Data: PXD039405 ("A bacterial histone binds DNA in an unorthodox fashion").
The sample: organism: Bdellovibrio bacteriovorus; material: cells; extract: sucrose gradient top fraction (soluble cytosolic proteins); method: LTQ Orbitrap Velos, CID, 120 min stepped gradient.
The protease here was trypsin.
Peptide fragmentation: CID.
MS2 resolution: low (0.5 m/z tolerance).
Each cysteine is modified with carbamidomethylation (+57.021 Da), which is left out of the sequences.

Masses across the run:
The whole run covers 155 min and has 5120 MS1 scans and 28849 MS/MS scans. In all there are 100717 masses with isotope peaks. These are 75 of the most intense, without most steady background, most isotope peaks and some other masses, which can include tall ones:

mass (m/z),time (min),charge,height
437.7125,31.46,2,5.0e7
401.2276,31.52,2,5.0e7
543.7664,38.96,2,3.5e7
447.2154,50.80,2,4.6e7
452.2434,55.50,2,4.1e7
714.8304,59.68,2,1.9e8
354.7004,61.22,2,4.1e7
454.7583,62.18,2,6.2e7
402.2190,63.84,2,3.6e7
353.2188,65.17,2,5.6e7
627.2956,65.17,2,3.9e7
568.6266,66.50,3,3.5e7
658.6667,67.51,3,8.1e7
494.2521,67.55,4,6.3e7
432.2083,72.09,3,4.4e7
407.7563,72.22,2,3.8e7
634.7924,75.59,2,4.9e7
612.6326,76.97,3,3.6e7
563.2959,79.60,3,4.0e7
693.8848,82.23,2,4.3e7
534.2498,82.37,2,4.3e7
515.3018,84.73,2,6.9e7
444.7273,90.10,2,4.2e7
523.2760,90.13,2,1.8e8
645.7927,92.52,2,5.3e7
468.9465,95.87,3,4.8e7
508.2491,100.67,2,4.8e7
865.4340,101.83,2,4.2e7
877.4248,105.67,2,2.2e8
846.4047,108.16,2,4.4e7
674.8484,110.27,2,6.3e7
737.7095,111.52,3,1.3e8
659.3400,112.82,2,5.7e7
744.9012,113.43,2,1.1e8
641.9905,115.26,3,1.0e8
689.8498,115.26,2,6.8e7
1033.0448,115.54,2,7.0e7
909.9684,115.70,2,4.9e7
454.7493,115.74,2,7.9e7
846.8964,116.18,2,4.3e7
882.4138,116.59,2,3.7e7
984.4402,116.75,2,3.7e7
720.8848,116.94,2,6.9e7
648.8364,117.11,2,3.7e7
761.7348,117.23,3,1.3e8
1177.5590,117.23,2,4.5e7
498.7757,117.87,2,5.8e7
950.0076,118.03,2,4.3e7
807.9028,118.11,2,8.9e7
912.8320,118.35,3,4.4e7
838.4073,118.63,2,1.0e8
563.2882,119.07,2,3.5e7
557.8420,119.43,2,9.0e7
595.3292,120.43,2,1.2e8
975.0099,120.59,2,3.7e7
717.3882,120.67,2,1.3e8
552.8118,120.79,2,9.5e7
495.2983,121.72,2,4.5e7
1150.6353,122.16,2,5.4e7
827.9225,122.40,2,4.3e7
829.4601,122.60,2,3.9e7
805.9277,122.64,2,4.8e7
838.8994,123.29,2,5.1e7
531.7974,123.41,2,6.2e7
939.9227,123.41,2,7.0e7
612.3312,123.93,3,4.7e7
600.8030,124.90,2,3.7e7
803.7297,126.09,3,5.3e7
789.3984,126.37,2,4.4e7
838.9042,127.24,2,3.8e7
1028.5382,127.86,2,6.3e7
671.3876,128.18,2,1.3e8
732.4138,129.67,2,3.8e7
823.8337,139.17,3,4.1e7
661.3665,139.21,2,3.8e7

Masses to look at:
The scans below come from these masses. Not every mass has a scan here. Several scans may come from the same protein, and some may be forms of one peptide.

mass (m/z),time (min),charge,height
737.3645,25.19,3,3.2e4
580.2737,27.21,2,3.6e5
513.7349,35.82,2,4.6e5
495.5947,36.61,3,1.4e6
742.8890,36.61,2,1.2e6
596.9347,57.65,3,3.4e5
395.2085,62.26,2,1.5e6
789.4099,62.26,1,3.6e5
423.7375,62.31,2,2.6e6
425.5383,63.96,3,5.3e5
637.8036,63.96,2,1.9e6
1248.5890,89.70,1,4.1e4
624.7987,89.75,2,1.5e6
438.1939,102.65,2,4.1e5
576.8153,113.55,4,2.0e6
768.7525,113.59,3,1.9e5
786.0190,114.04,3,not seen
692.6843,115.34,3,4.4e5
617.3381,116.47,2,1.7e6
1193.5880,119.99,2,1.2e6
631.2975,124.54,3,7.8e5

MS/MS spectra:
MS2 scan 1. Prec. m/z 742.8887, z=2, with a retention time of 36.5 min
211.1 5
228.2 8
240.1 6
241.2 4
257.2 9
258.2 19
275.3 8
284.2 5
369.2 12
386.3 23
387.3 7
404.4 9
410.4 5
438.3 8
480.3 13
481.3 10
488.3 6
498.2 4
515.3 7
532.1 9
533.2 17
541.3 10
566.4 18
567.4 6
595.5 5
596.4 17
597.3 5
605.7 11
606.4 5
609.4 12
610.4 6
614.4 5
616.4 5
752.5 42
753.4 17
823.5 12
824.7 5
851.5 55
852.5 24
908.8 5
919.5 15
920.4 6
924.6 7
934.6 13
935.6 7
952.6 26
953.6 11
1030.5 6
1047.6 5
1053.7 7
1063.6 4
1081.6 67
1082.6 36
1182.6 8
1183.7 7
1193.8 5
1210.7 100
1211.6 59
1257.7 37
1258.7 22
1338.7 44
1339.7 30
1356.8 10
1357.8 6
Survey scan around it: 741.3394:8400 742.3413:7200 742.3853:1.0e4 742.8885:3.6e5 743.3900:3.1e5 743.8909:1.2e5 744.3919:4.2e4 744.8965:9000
Identified fragments: 211.1 [b2-17], 228.2 [b2], 257.2 [y2-18], 258.2 [y2-17], 275.3 [y2], 386.3 [y3-18], 404.4 [y3], 410.4 [a4], 438.3 [b4], 533.2 [y4], 541.3 [b10(2+)], 566.4 [b5], 567.4 [b5 isotope], 606.4 [b6-17], 616.4 [y5-18], 752.5 [b7], 753.4 [b7 isotope], 823.5 [a8], 851.5 [b8], 852.5 [b8 isotope], 919.5 [y8], 920.4 [y8 isotope], 924.6 [a9], 934.6 [b9-18], 952.6 [b9], 953.6 [b9 isotope], 1030.5 [y9-17], 1047.6 [y9], 1053.7 [a10], 1063.6 [b10-18], 1081.6 [b10], 1082.6 [b10 isotope], 1182.6 [a11], 1210.7 [b11], 1211.6 [b11 isotope], 1257.7 [y11], 1258.7 [y11 isotope], 1338.7 [b12], 1339.7 [b12 isotope]
Proposed peptide: ARPIQGEVTEEQK [secure, 99%]

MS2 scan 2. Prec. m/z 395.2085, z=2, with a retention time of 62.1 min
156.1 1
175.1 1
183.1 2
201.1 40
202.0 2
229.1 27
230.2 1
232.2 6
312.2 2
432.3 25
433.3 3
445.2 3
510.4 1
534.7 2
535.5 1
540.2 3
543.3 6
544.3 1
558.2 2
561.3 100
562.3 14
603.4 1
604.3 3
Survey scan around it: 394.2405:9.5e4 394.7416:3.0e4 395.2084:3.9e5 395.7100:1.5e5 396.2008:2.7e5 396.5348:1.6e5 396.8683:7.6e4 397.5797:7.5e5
Identified fragments: 175.1 [y1], 201.1 [a2], 229.1 [b2], 232.2 [y2], 432.3 [y4], 433.3 [y4 isotope], 445.2 [b4], 540.2 [b5-18], 543.3 [y5-18], 558.2 [b5], 561.3 [y5], 562.3 [y5 isotope]
Proposed peptide: DIESLGR [secure, 99%]

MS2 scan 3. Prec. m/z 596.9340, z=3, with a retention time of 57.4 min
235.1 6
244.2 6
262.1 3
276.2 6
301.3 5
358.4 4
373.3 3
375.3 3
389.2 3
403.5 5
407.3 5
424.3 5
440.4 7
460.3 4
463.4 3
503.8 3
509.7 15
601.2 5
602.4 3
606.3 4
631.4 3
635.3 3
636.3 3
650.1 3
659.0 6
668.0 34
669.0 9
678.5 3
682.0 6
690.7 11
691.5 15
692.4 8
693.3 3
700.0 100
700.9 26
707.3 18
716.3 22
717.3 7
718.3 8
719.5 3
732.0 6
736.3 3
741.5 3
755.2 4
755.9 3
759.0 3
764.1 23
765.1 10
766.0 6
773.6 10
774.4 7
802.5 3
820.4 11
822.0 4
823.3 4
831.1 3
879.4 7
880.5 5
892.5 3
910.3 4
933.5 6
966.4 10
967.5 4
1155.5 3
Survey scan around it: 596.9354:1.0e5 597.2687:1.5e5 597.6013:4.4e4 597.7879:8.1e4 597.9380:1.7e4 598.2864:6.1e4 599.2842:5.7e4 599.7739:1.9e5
Identified fragments: 235.1 [a2], 244.2 [y2], 389.2 [y3-18], 407.3 [y3], 440.4 [y7(2+)], 509.7 [y13(3+)], 601.2 [y5], 635.3 [b5], 690.7 [y12-18(2+)], 691.5 [b12(2+) or y12-17(2+)], 700.0 [y12(2+)], 716.3 [y6], 717.3 [y6 isotope], 718.3 [b6-18], 719.5 [b6-18 isotope], 736.3 [b6], 764.1 [y13(2+)], 773.6 [b13(2+)], 822.0 [b14(2+)], 823.3 [b7], 879.4 [y7], 880.5 [y7 isotope], 910.3 [b8], 966.4 [y8], 967.5 [y8 isotope]
Proposed peptide: DFKPM[Oxidation]TSSYDGHYPK [secure, 99%]

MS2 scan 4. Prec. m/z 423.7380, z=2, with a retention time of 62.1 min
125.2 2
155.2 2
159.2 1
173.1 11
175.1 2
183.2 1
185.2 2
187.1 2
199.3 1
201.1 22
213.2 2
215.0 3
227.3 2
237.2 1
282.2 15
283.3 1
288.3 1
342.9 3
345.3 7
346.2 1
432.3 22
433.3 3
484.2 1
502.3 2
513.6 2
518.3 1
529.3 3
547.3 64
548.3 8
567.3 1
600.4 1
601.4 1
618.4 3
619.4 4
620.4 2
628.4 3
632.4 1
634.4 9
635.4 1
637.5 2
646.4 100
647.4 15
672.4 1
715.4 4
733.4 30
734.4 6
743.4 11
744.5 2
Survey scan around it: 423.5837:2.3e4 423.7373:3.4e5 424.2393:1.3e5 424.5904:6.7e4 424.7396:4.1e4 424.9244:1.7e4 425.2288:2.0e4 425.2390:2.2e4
Identified fragments: 173.1 [a2], 201.1 [b2], 282.2 [b3-18], 345.3 [y3], 432.3 [y4], 433.3 [y4 isotope], 529.3 [y5-18], 547.3 [y5], 548.3 [y5 isotope], 628.4 [y6-18], 646.4 [y6], 647.4 [y6 isotope], 715.4 [y7-18], 733.4 [y7], 734.4 [y7 isotope]
Proposed peptide: LSVDSGLR [secure, 99%]

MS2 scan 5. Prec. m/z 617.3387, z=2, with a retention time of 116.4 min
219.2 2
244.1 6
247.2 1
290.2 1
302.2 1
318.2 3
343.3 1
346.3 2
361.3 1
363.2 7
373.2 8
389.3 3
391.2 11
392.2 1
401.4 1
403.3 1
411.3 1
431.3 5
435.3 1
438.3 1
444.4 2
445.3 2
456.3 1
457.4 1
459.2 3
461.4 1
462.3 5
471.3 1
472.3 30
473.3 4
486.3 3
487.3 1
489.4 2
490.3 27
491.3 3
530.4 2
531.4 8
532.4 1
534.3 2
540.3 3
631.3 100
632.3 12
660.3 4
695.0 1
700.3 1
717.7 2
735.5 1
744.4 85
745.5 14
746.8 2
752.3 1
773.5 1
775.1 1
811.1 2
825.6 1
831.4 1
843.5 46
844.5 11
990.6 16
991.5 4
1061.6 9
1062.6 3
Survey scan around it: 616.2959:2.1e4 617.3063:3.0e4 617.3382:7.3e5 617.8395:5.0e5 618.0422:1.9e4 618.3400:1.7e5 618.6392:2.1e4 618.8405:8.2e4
Identified fragments: 244.1 [b3], 363.2 [a4], 373.2 [b4-18], 391.2 [b4], 392.2 [b4 isotope], 462.3 [a5], 472.3 [b5-18], 473.3 [b5-18 isotope], 490.3 [b5], 491.3 [b5 isotope], 531.4 [y9(2+)], 631.3 [y5], 632.3 [y5 isotope], 744.4 [y6], 745.5 [y6 isotope], 843.5 [y7], 844.5 [y7 isotope], 990.6 [y8], 991.5 [y8 isotope], 1061.6 [y9], 1062.6 [y9 isotope]
Proposed peptide: TAAFVIPVMER [secure, 99%]

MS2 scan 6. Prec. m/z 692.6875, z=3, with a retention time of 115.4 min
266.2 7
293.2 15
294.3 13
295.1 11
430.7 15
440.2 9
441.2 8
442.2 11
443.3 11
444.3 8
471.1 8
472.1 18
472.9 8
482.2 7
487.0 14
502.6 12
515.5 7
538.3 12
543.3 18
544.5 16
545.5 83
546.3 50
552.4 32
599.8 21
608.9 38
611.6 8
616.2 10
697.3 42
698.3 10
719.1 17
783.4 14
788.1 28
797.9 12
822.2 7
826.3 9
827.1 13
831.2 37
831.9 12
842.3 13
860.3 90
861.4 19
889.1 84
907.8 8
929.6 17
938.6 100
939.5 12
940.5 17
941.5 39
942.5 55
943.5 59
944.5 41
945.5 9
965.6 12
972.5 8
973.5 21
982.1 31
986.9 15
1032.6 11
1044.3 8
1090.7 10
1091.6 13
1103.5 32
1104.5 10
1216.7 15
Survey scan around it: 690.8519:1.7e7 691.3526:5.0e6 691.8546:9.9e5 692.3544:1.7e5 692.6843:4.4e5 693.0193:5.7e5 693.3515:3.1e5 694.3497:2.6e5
Identified fragments: 430.7 [y8(2+)], 443.3 [b9(2+)], 482.2 [y4], 543.3 [b11-18(2+)], 552.4 [b11(2+)], 608.9 [b12(2+)], 697.3 [y7], 698.3 [y7 isotope], 719.1 [b14(2+)], 788.1 [y15(2+)], 797.9 [b16(2+)], 826.3 [b17(2+)], 831.2 [y16(2+)], 842.3 [y8-18], 860.3 [y8], 861.4 [y8 isotope], 889.1 [y17(2+)], 907.8 [b18(2+)], 929.6 [y18-18(2+)], 938.6 [y18(2+)], 965.6 [b19(2+)], 973.5 [y9], 982.1 [y19(2+)], 1032.6 [b10], 1044.3 [y10], 1103.5 [b11], 1104.5 [b11 isotope], 1216.7 [b12]
Proposed peptide: LSVDSGLRGFAIYGGTGYDK [secure, 99%]

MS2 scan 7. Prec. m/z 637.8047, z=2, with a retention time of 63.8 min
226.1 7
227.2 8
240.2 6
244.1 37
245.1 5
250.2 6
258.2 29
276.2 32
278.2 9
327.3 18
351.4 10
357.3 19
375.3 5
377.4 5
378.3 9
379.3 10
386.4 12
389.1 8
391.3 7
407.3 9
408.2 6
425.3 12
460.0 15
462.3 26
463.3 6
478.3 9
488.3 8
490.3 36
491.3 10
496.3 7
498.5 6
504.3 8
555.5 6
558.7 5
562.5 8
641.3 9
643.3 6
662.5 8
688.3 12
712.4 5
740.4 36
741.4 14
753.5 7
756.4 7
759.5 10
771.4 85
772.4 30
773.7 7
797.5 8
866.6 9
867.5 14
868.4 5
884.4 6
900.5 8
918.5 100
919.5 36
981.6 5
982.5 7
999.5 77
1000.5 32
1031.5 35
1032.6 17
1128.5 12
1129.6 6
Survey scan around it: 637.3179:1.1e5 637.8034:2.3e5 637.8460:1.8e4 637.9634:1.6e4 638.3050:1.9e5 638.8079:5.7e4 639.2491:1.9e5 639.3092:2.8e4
Identified fragments: 226.1 [b2-18], 227.2 [b2-17], 244.1 [b2], 258.2 [y2-18], 276.2 [y2], 357.3 [b3], 386.4 [y7(2+)], 391.3 [y3], 460.0 [y8(2+)], 478.3 [y4], 504.3 [b4], 641.3 [b5], 712.4 [a6], 740.4 [b6], 741.4 [b6 isotope], 753.5 [y7-18], 771.4 [y7], 772.4 [y7 isotope], 797.5 [b7], 866.6 [b8-18], 867.5 [b8-17], 868.4 [b8-17 isotope], 884.4 [b8], 900.5 [y8-18], 918.5 [y8], 919.5 [y8 isotope], 981.6 [b9-18], 982.5 [b9-17], 999.5 [b9], 1000.5 [b9 isotope], 1031.5 [y9], 1032.6 [y9 isotope], 1128.5 [b10], 1129.6 [b10 isotope]
Proposed peptide: DQIFHVGSDEK [secure, 99%]

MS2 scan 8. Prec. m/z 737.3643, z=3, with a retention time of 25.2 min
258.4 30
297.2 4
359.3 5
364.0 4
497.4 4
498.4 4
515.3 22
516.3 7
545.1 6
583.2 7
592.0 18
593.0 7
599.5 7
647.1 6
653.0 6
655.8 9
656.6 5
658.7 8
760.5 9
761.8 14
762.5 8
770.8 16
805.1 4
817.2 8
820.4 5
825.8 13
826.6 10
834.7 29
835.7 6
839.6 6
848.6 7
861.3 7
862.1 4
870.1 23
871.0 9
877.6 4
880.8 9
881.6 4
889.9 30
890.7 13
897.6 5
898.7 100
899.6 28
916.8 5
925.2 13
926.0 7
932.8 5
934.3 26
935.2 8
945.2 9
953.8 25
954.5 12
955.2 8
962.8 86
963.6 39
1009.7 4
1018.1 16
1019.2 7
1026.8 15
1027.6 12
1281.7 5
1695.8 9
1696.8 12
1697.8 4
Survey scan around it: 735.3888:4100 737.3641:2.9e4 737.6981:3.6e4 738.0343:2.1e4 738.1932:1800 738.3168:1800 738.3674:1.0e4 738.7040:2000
Identified fragments: 258.4 [y4(2+)], 515.3 [y4], 516.3 [y4 isotope], 592.0 [y11(2+)], 599.5 [y17(3+)], 655.8 [y12(2+) or b15-18(2+)], 761.8 [y14-18(2+) or y14-17(2+)], 770.8 [y14(2+)], 825.8 [y15-18(2+) or y15-17(2+)], 834.7 [y15(2+)], 839.6 [b18-18(2+)], 848.6 [b18(2+)], 870.1 [y16(2+)], 889.9 [y17-18(2+) or y17-17(2+)], 898.7 [y17(2+)], 925.2 [y18-18(2+)], 934.3 [y18(2+)], 953.8 [y19-18(2+) or y19-17(2+)], 962.8 [y19(2+)], 1009.7 [b21-18(2+)], 1026.8 [y20(2+)], 1695.8 [b18], 1696.8 [b18 isotope]
Proposed peptide: SAQGAGAQQTQGGGQRPDSRPR [secure, 99%]

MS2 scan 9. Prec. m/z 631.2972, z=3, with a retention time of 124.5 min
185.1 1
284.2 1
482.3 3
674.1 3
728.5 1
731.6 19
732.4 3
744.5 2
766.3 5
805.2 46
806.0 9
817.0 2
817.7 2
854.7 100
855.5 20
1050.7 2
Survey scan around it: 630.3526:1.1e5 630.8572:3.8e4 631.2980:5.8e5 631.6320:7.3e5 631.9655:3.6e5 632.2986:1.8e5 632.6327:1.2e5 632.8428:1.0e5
Identified fragments: 185.1 [b2], 284.2 [b3], 482.3 [y4], 674.1 [y11(2+)], 731.6 [y12(2+)], 744.5 [y6], 805.2 [y13(2+)], 854.7 [y14(2+)]
Proposed peptide: AIVFDEADRMFDMGFK [probable, 90%]

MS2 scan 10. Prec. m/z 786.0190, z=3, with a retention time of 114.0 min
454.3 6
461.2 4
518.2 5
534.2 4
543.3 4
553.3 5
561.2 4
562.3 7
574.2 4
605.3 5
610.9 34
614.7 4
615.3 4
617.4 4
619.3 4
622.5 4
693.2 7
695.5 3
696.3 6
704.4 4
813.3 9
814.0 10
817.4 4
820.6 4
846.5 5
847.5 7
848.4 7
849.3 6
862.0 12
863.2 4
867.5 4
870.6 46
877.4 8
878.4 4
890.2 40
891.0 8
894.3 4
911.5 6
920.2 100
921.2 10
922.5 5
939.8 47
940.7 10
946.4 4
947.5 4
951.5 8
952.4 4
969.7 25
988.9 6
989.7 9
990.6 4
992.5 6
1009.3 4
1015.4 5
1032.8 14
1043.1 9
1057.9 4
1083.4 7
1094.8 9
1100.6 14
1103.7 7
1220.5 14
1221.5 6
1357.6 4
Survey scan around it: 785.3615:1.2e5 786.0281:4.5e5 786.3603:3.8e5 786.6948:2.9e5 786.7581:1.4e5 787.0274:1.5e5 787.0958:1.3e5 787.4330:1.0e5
Identified fragments: 518.2 [b5], 574.2 [y4], 610.9 [y10(2+)], 813.3 [y13(2+)], 870.6 [y14(2+)], 894.3 [b8], 920.2 [y15(2+)], 969.7 [y16(2+)], 992.5 [y8], 1043.1 [y17(2+)], 1100.6 [y18(2+)], 1220.5 [y10], 1221.5 [y10 isotope]
Proposed peptide: GVDM[Oxidation]VVNYELPMDSESYVHR [probable, 90%]

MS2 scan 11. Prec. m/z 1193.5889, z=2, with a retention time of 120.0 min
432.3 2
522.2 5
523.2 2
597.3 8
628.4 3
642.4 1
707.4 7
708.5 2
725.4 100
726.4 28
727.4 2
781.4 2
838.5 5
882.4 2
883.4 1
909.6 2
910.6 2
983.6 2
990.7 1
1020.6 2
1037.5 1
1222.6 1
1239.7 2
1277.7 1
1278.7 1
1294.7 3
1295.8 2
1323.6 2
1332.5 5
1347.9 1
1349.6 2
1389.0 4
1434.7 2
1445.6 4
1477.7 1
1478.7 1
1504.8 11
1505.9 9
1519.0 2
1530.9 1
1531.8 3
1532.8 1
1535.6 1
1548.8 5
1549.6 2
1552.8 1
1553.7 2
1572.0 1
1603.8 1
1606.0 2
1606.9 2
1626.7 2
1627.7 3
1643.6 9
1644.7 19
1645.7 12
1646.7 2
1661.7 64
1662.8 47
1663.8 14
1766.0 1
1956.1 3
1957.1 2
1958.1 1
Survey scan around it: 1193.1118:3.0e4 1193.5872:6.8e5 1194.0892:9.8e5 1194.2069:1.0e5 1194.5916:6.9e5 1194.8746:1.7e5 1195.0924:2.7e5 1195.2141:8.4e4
Identified fragments: 432.3 [y4], 628.4 [y6], 707.4 [y7-18], 725.4 [y7], 726.4 [y7 isotope], 838.5 [y8], 882.4 [b7], 883.4 [b7 isotope], 909.6 [y9], 910.6 [y9 isotope], 1020.6 [y10-17], 1294.7 [y12], 1295.8 [y12 isotope], 1332.5 [b11-17], 1349.6 [b11], 1504.8 [y14], 1505.9 [y14 isotope], 1531.8 [b13-17], 1532.8 [b13-17 isotope], 1548.8 [b13], 1643.6 [b14-18], 1644.7 [b14-17], 1645.7 [b14-17 isotope], 1661.7 [b14], 1662.8 [b14 isotope]
Proposed peptide: LNYDDCTPIQEQAIPPVLDGK [secure, 99%]

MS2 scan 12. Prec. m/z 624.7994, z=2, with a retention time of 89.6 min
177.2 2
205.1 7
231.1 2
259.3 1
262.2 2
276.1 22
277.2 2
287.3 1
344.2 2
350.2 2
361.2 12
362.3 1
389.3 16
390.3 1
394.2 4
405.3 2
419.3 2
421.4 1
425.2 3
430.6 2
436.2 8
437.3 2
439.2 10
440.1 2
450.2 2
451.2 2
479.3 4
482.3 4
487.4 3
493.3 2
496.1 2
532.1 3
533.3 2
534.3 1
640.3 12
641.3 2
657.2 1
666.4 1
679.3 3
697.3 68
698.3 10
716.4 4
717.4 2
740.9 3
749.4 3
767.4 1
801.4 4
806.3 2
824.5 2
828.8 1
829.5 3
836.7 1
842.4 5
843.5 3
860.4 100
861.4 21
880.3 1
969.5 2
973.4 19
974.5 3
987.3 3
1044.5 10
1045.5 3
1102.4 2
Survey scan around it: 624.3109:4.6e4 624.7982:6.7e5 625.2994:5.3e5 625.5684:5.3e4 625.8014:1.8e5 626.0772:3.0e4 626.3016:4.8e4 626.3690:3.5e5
Against scan 6, this peptide measures about 827.46 Da lighter. Recurring here: scan 6's y4, y7, y8, y8(2+), y9 and y10. Moved by the same mass: scan 6's b10 to 205.1 (b2 here), b11 to 276.1 (b3 here), b12 to 389.3 (b4 here).
Identified fragments: 177.2 [a2], 205.1 [b2], 262.2 [y2], 276.1 [b3], 361.2 [a4], 389.3 [b4], 390.3 [b4 isotope], 425.2 [y3], 430.6 [y8(2+)], 482.3 [y4], 487.4 [y9(2+)], 640.3 [y6], 641.3 [y6 isotope], 679.3 [y7-18], 697.3 [y7], 698.3 [y7 isotope], 749.4 [b8-18], 767.4 [b8], 824.5 [b9], 842.4 [y8-18], 843.5 [y8-18 isotope], 860.4 [y8], 861.4 [y8 isotope], 973.4 [y9], 974.5 [y9 isotope], 1044.5 [y10], 1045.5 [y10 isotope], 1102.4 [b11]
Proposed peptide: GFAIYGGTGYDK [secure, 99%]

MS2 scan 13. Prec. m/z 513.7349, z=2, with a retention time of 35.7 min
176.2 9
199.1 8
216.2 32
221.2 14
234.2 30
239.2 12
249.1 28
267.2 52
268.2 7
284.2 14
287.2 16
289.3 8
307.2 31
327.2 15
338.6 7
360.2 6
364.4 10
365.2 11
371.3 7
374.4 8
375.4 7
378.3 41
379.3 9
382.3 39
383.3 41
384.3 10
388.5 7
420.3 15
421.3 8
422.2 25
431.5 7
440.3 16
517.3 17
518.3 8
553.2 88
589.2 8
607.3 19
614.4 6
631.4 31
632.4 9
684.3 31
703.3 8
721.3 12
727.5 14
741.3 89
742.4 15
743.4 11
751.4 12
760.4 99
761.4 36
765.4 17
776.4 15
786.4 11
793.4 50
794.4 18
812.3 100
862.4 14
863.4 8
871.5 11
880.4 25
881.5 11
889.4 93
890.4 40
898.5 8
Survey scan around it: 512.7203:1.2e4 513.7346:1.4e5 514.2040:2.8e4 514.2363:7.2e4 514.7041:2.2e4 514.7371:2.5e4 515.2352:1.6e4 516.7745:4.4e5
Identified fragments: 234.2 [y2], 239.2 [a2], 249.1 [b2-18], 267.2 [b2], 420.3 [y3], 517.3 [y4], 589.2 [b5-18], 607.3 [b5], 614.4 [y5-17], 631.4 [y5], 632.4 [y5 isotope], 760.4 [y6], 761.4 [y6 isotope], 765.4 [a6], 776.4 [b6-17], 793.4 [b6], 794.4 [b6 isotope], 862.4 [b7-18], 871.5 [y7-18], 880.4 [b7], 881.5 [b7 isotope], 889.4 [y7], 890.4 [y7 isotope]
Proposed peptide: HEENPWSK [secure, 99%]

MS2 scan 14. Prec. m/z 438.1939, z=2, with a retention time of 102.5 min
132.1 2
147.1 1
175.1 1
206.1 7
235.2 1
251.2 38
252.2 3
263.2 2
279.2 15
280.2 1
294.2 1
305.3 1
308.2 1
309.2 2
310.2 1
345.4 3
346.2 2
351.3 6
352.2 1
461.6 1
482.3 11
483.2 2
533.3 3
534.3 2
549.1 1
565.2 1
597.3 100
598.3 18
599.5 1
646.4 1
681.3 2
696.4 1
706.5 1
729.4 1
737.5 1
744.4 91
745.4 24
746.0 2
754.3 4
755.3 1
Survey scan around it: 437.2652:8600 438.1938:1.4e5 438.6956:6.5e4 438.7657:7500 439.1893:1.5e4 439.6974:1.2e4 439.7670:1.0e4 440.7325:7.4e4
Identified fragments: 251.2 [a2], 279.2 [b2], 351.3 [y3], 352.2 [y3 isotope], 482.3 [y4], 483.2 [y4 isotope], 597.3 [y5], 598.3 [y5 isotope], 744.4 [y6], 745.4 [y6 isotope]
Proposed peptide: MFDMGFK [secure, 99%]

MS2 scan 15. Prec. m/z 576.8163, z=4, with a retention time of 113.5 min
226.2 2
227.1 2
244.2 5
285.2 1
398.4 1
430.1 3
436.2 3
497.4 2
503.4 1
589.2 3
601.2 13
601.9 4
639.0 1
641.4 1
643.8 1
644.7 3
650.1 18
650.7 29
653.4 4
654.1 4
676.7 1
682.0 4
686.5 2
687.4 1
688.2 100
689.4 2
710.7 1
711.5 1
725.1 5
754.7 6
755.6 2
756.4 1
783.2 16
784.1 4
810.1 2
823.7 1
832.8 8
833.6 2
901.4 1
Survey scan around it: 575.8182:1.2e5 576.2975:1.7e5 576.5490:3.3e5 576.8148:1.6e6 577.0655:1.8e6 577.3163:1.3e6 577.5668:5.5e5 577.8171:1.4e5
Identified fragments: 244.2 [b2], 436.2 [y11(3+)], 589.2 [y10(2+)], 601.2 [y16(3+)], 650.1 [y17(3+)], 653.4 [y11(2+)], 688.2 [y18(3+)], 754.7 [y13(2+)], 783.2 [y14(2+)], 832.8 [y15(2+)]
Proposed peptide: DQIFHVGSDEKPQHLLSLLK [secure, 99%]

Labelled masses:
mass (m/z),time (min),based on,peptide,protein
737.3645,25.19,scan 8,SAQGAGAQQTQGGGQRPDSRPR,rhlB
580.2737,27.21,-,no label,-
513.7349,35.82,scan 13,HEENPWSK,(2Fe-2S) ferredoxin domain-containing protein (Q6MQC5)
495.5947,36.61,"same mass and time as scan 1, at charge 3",ARPIQGEVTEEQK,rhlB
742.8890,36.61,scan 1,ARPIQGEVTEEQK,rhlB
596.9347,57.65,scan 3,DFKPM[Oxidation]TSSYDGHYPK,rhlB
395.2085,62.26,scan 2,DIESLGR,rhlB
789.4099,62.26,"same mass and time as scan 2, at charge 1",DIESLGR,rhlB
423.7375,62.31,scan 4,LSVDSGLR,rhlB
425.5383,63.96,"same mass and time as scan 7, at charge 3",DQIFHVGSDEK,rhlB
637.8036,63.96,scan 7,DQIFHVGSDEK,rhlB
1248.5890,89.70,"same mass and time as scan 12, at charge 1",GFAIYGGTGYDK,rhlB
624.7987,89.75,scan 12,GFAIYGGTGYDK,rhlB
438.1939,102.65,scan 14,MFDMGFK,rhlB
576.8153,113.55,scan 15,DQIFHVGSDEKPQHLLSLLK,rhlB
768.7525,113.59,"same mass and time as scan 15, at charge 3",DQIFHVGSDEKPQHLLSLLK,rhlB
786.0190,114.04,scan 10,GVDM[Oxidation]VVNYELPMDSESYVHR,rhlB
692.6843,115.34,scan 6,LSVDSGLRGFAIYGGTGYDK,rhlB
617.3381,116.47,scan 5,TAAFVIPVMER,rhlB
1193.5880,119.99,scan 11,LNYDDCTPIQEQAIPPVLDGK,rhlB
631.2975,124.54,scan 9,AIVFDEADRMFDMGFK,rhlB

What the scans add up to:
- Scans 1, 2, 3, 4, 5, 6, 7, 8, 9, 10, 11, 12, 14 and 15: 14 peptides of ATP-dependent RNA helicase (rhlB, Q6MHS8). These scans cover residues 19-39, 52-62, 66-78, 115-134, 169-184, 239-258, 331-350, 371-377, 399-413 and 463-484 of its 549 residues.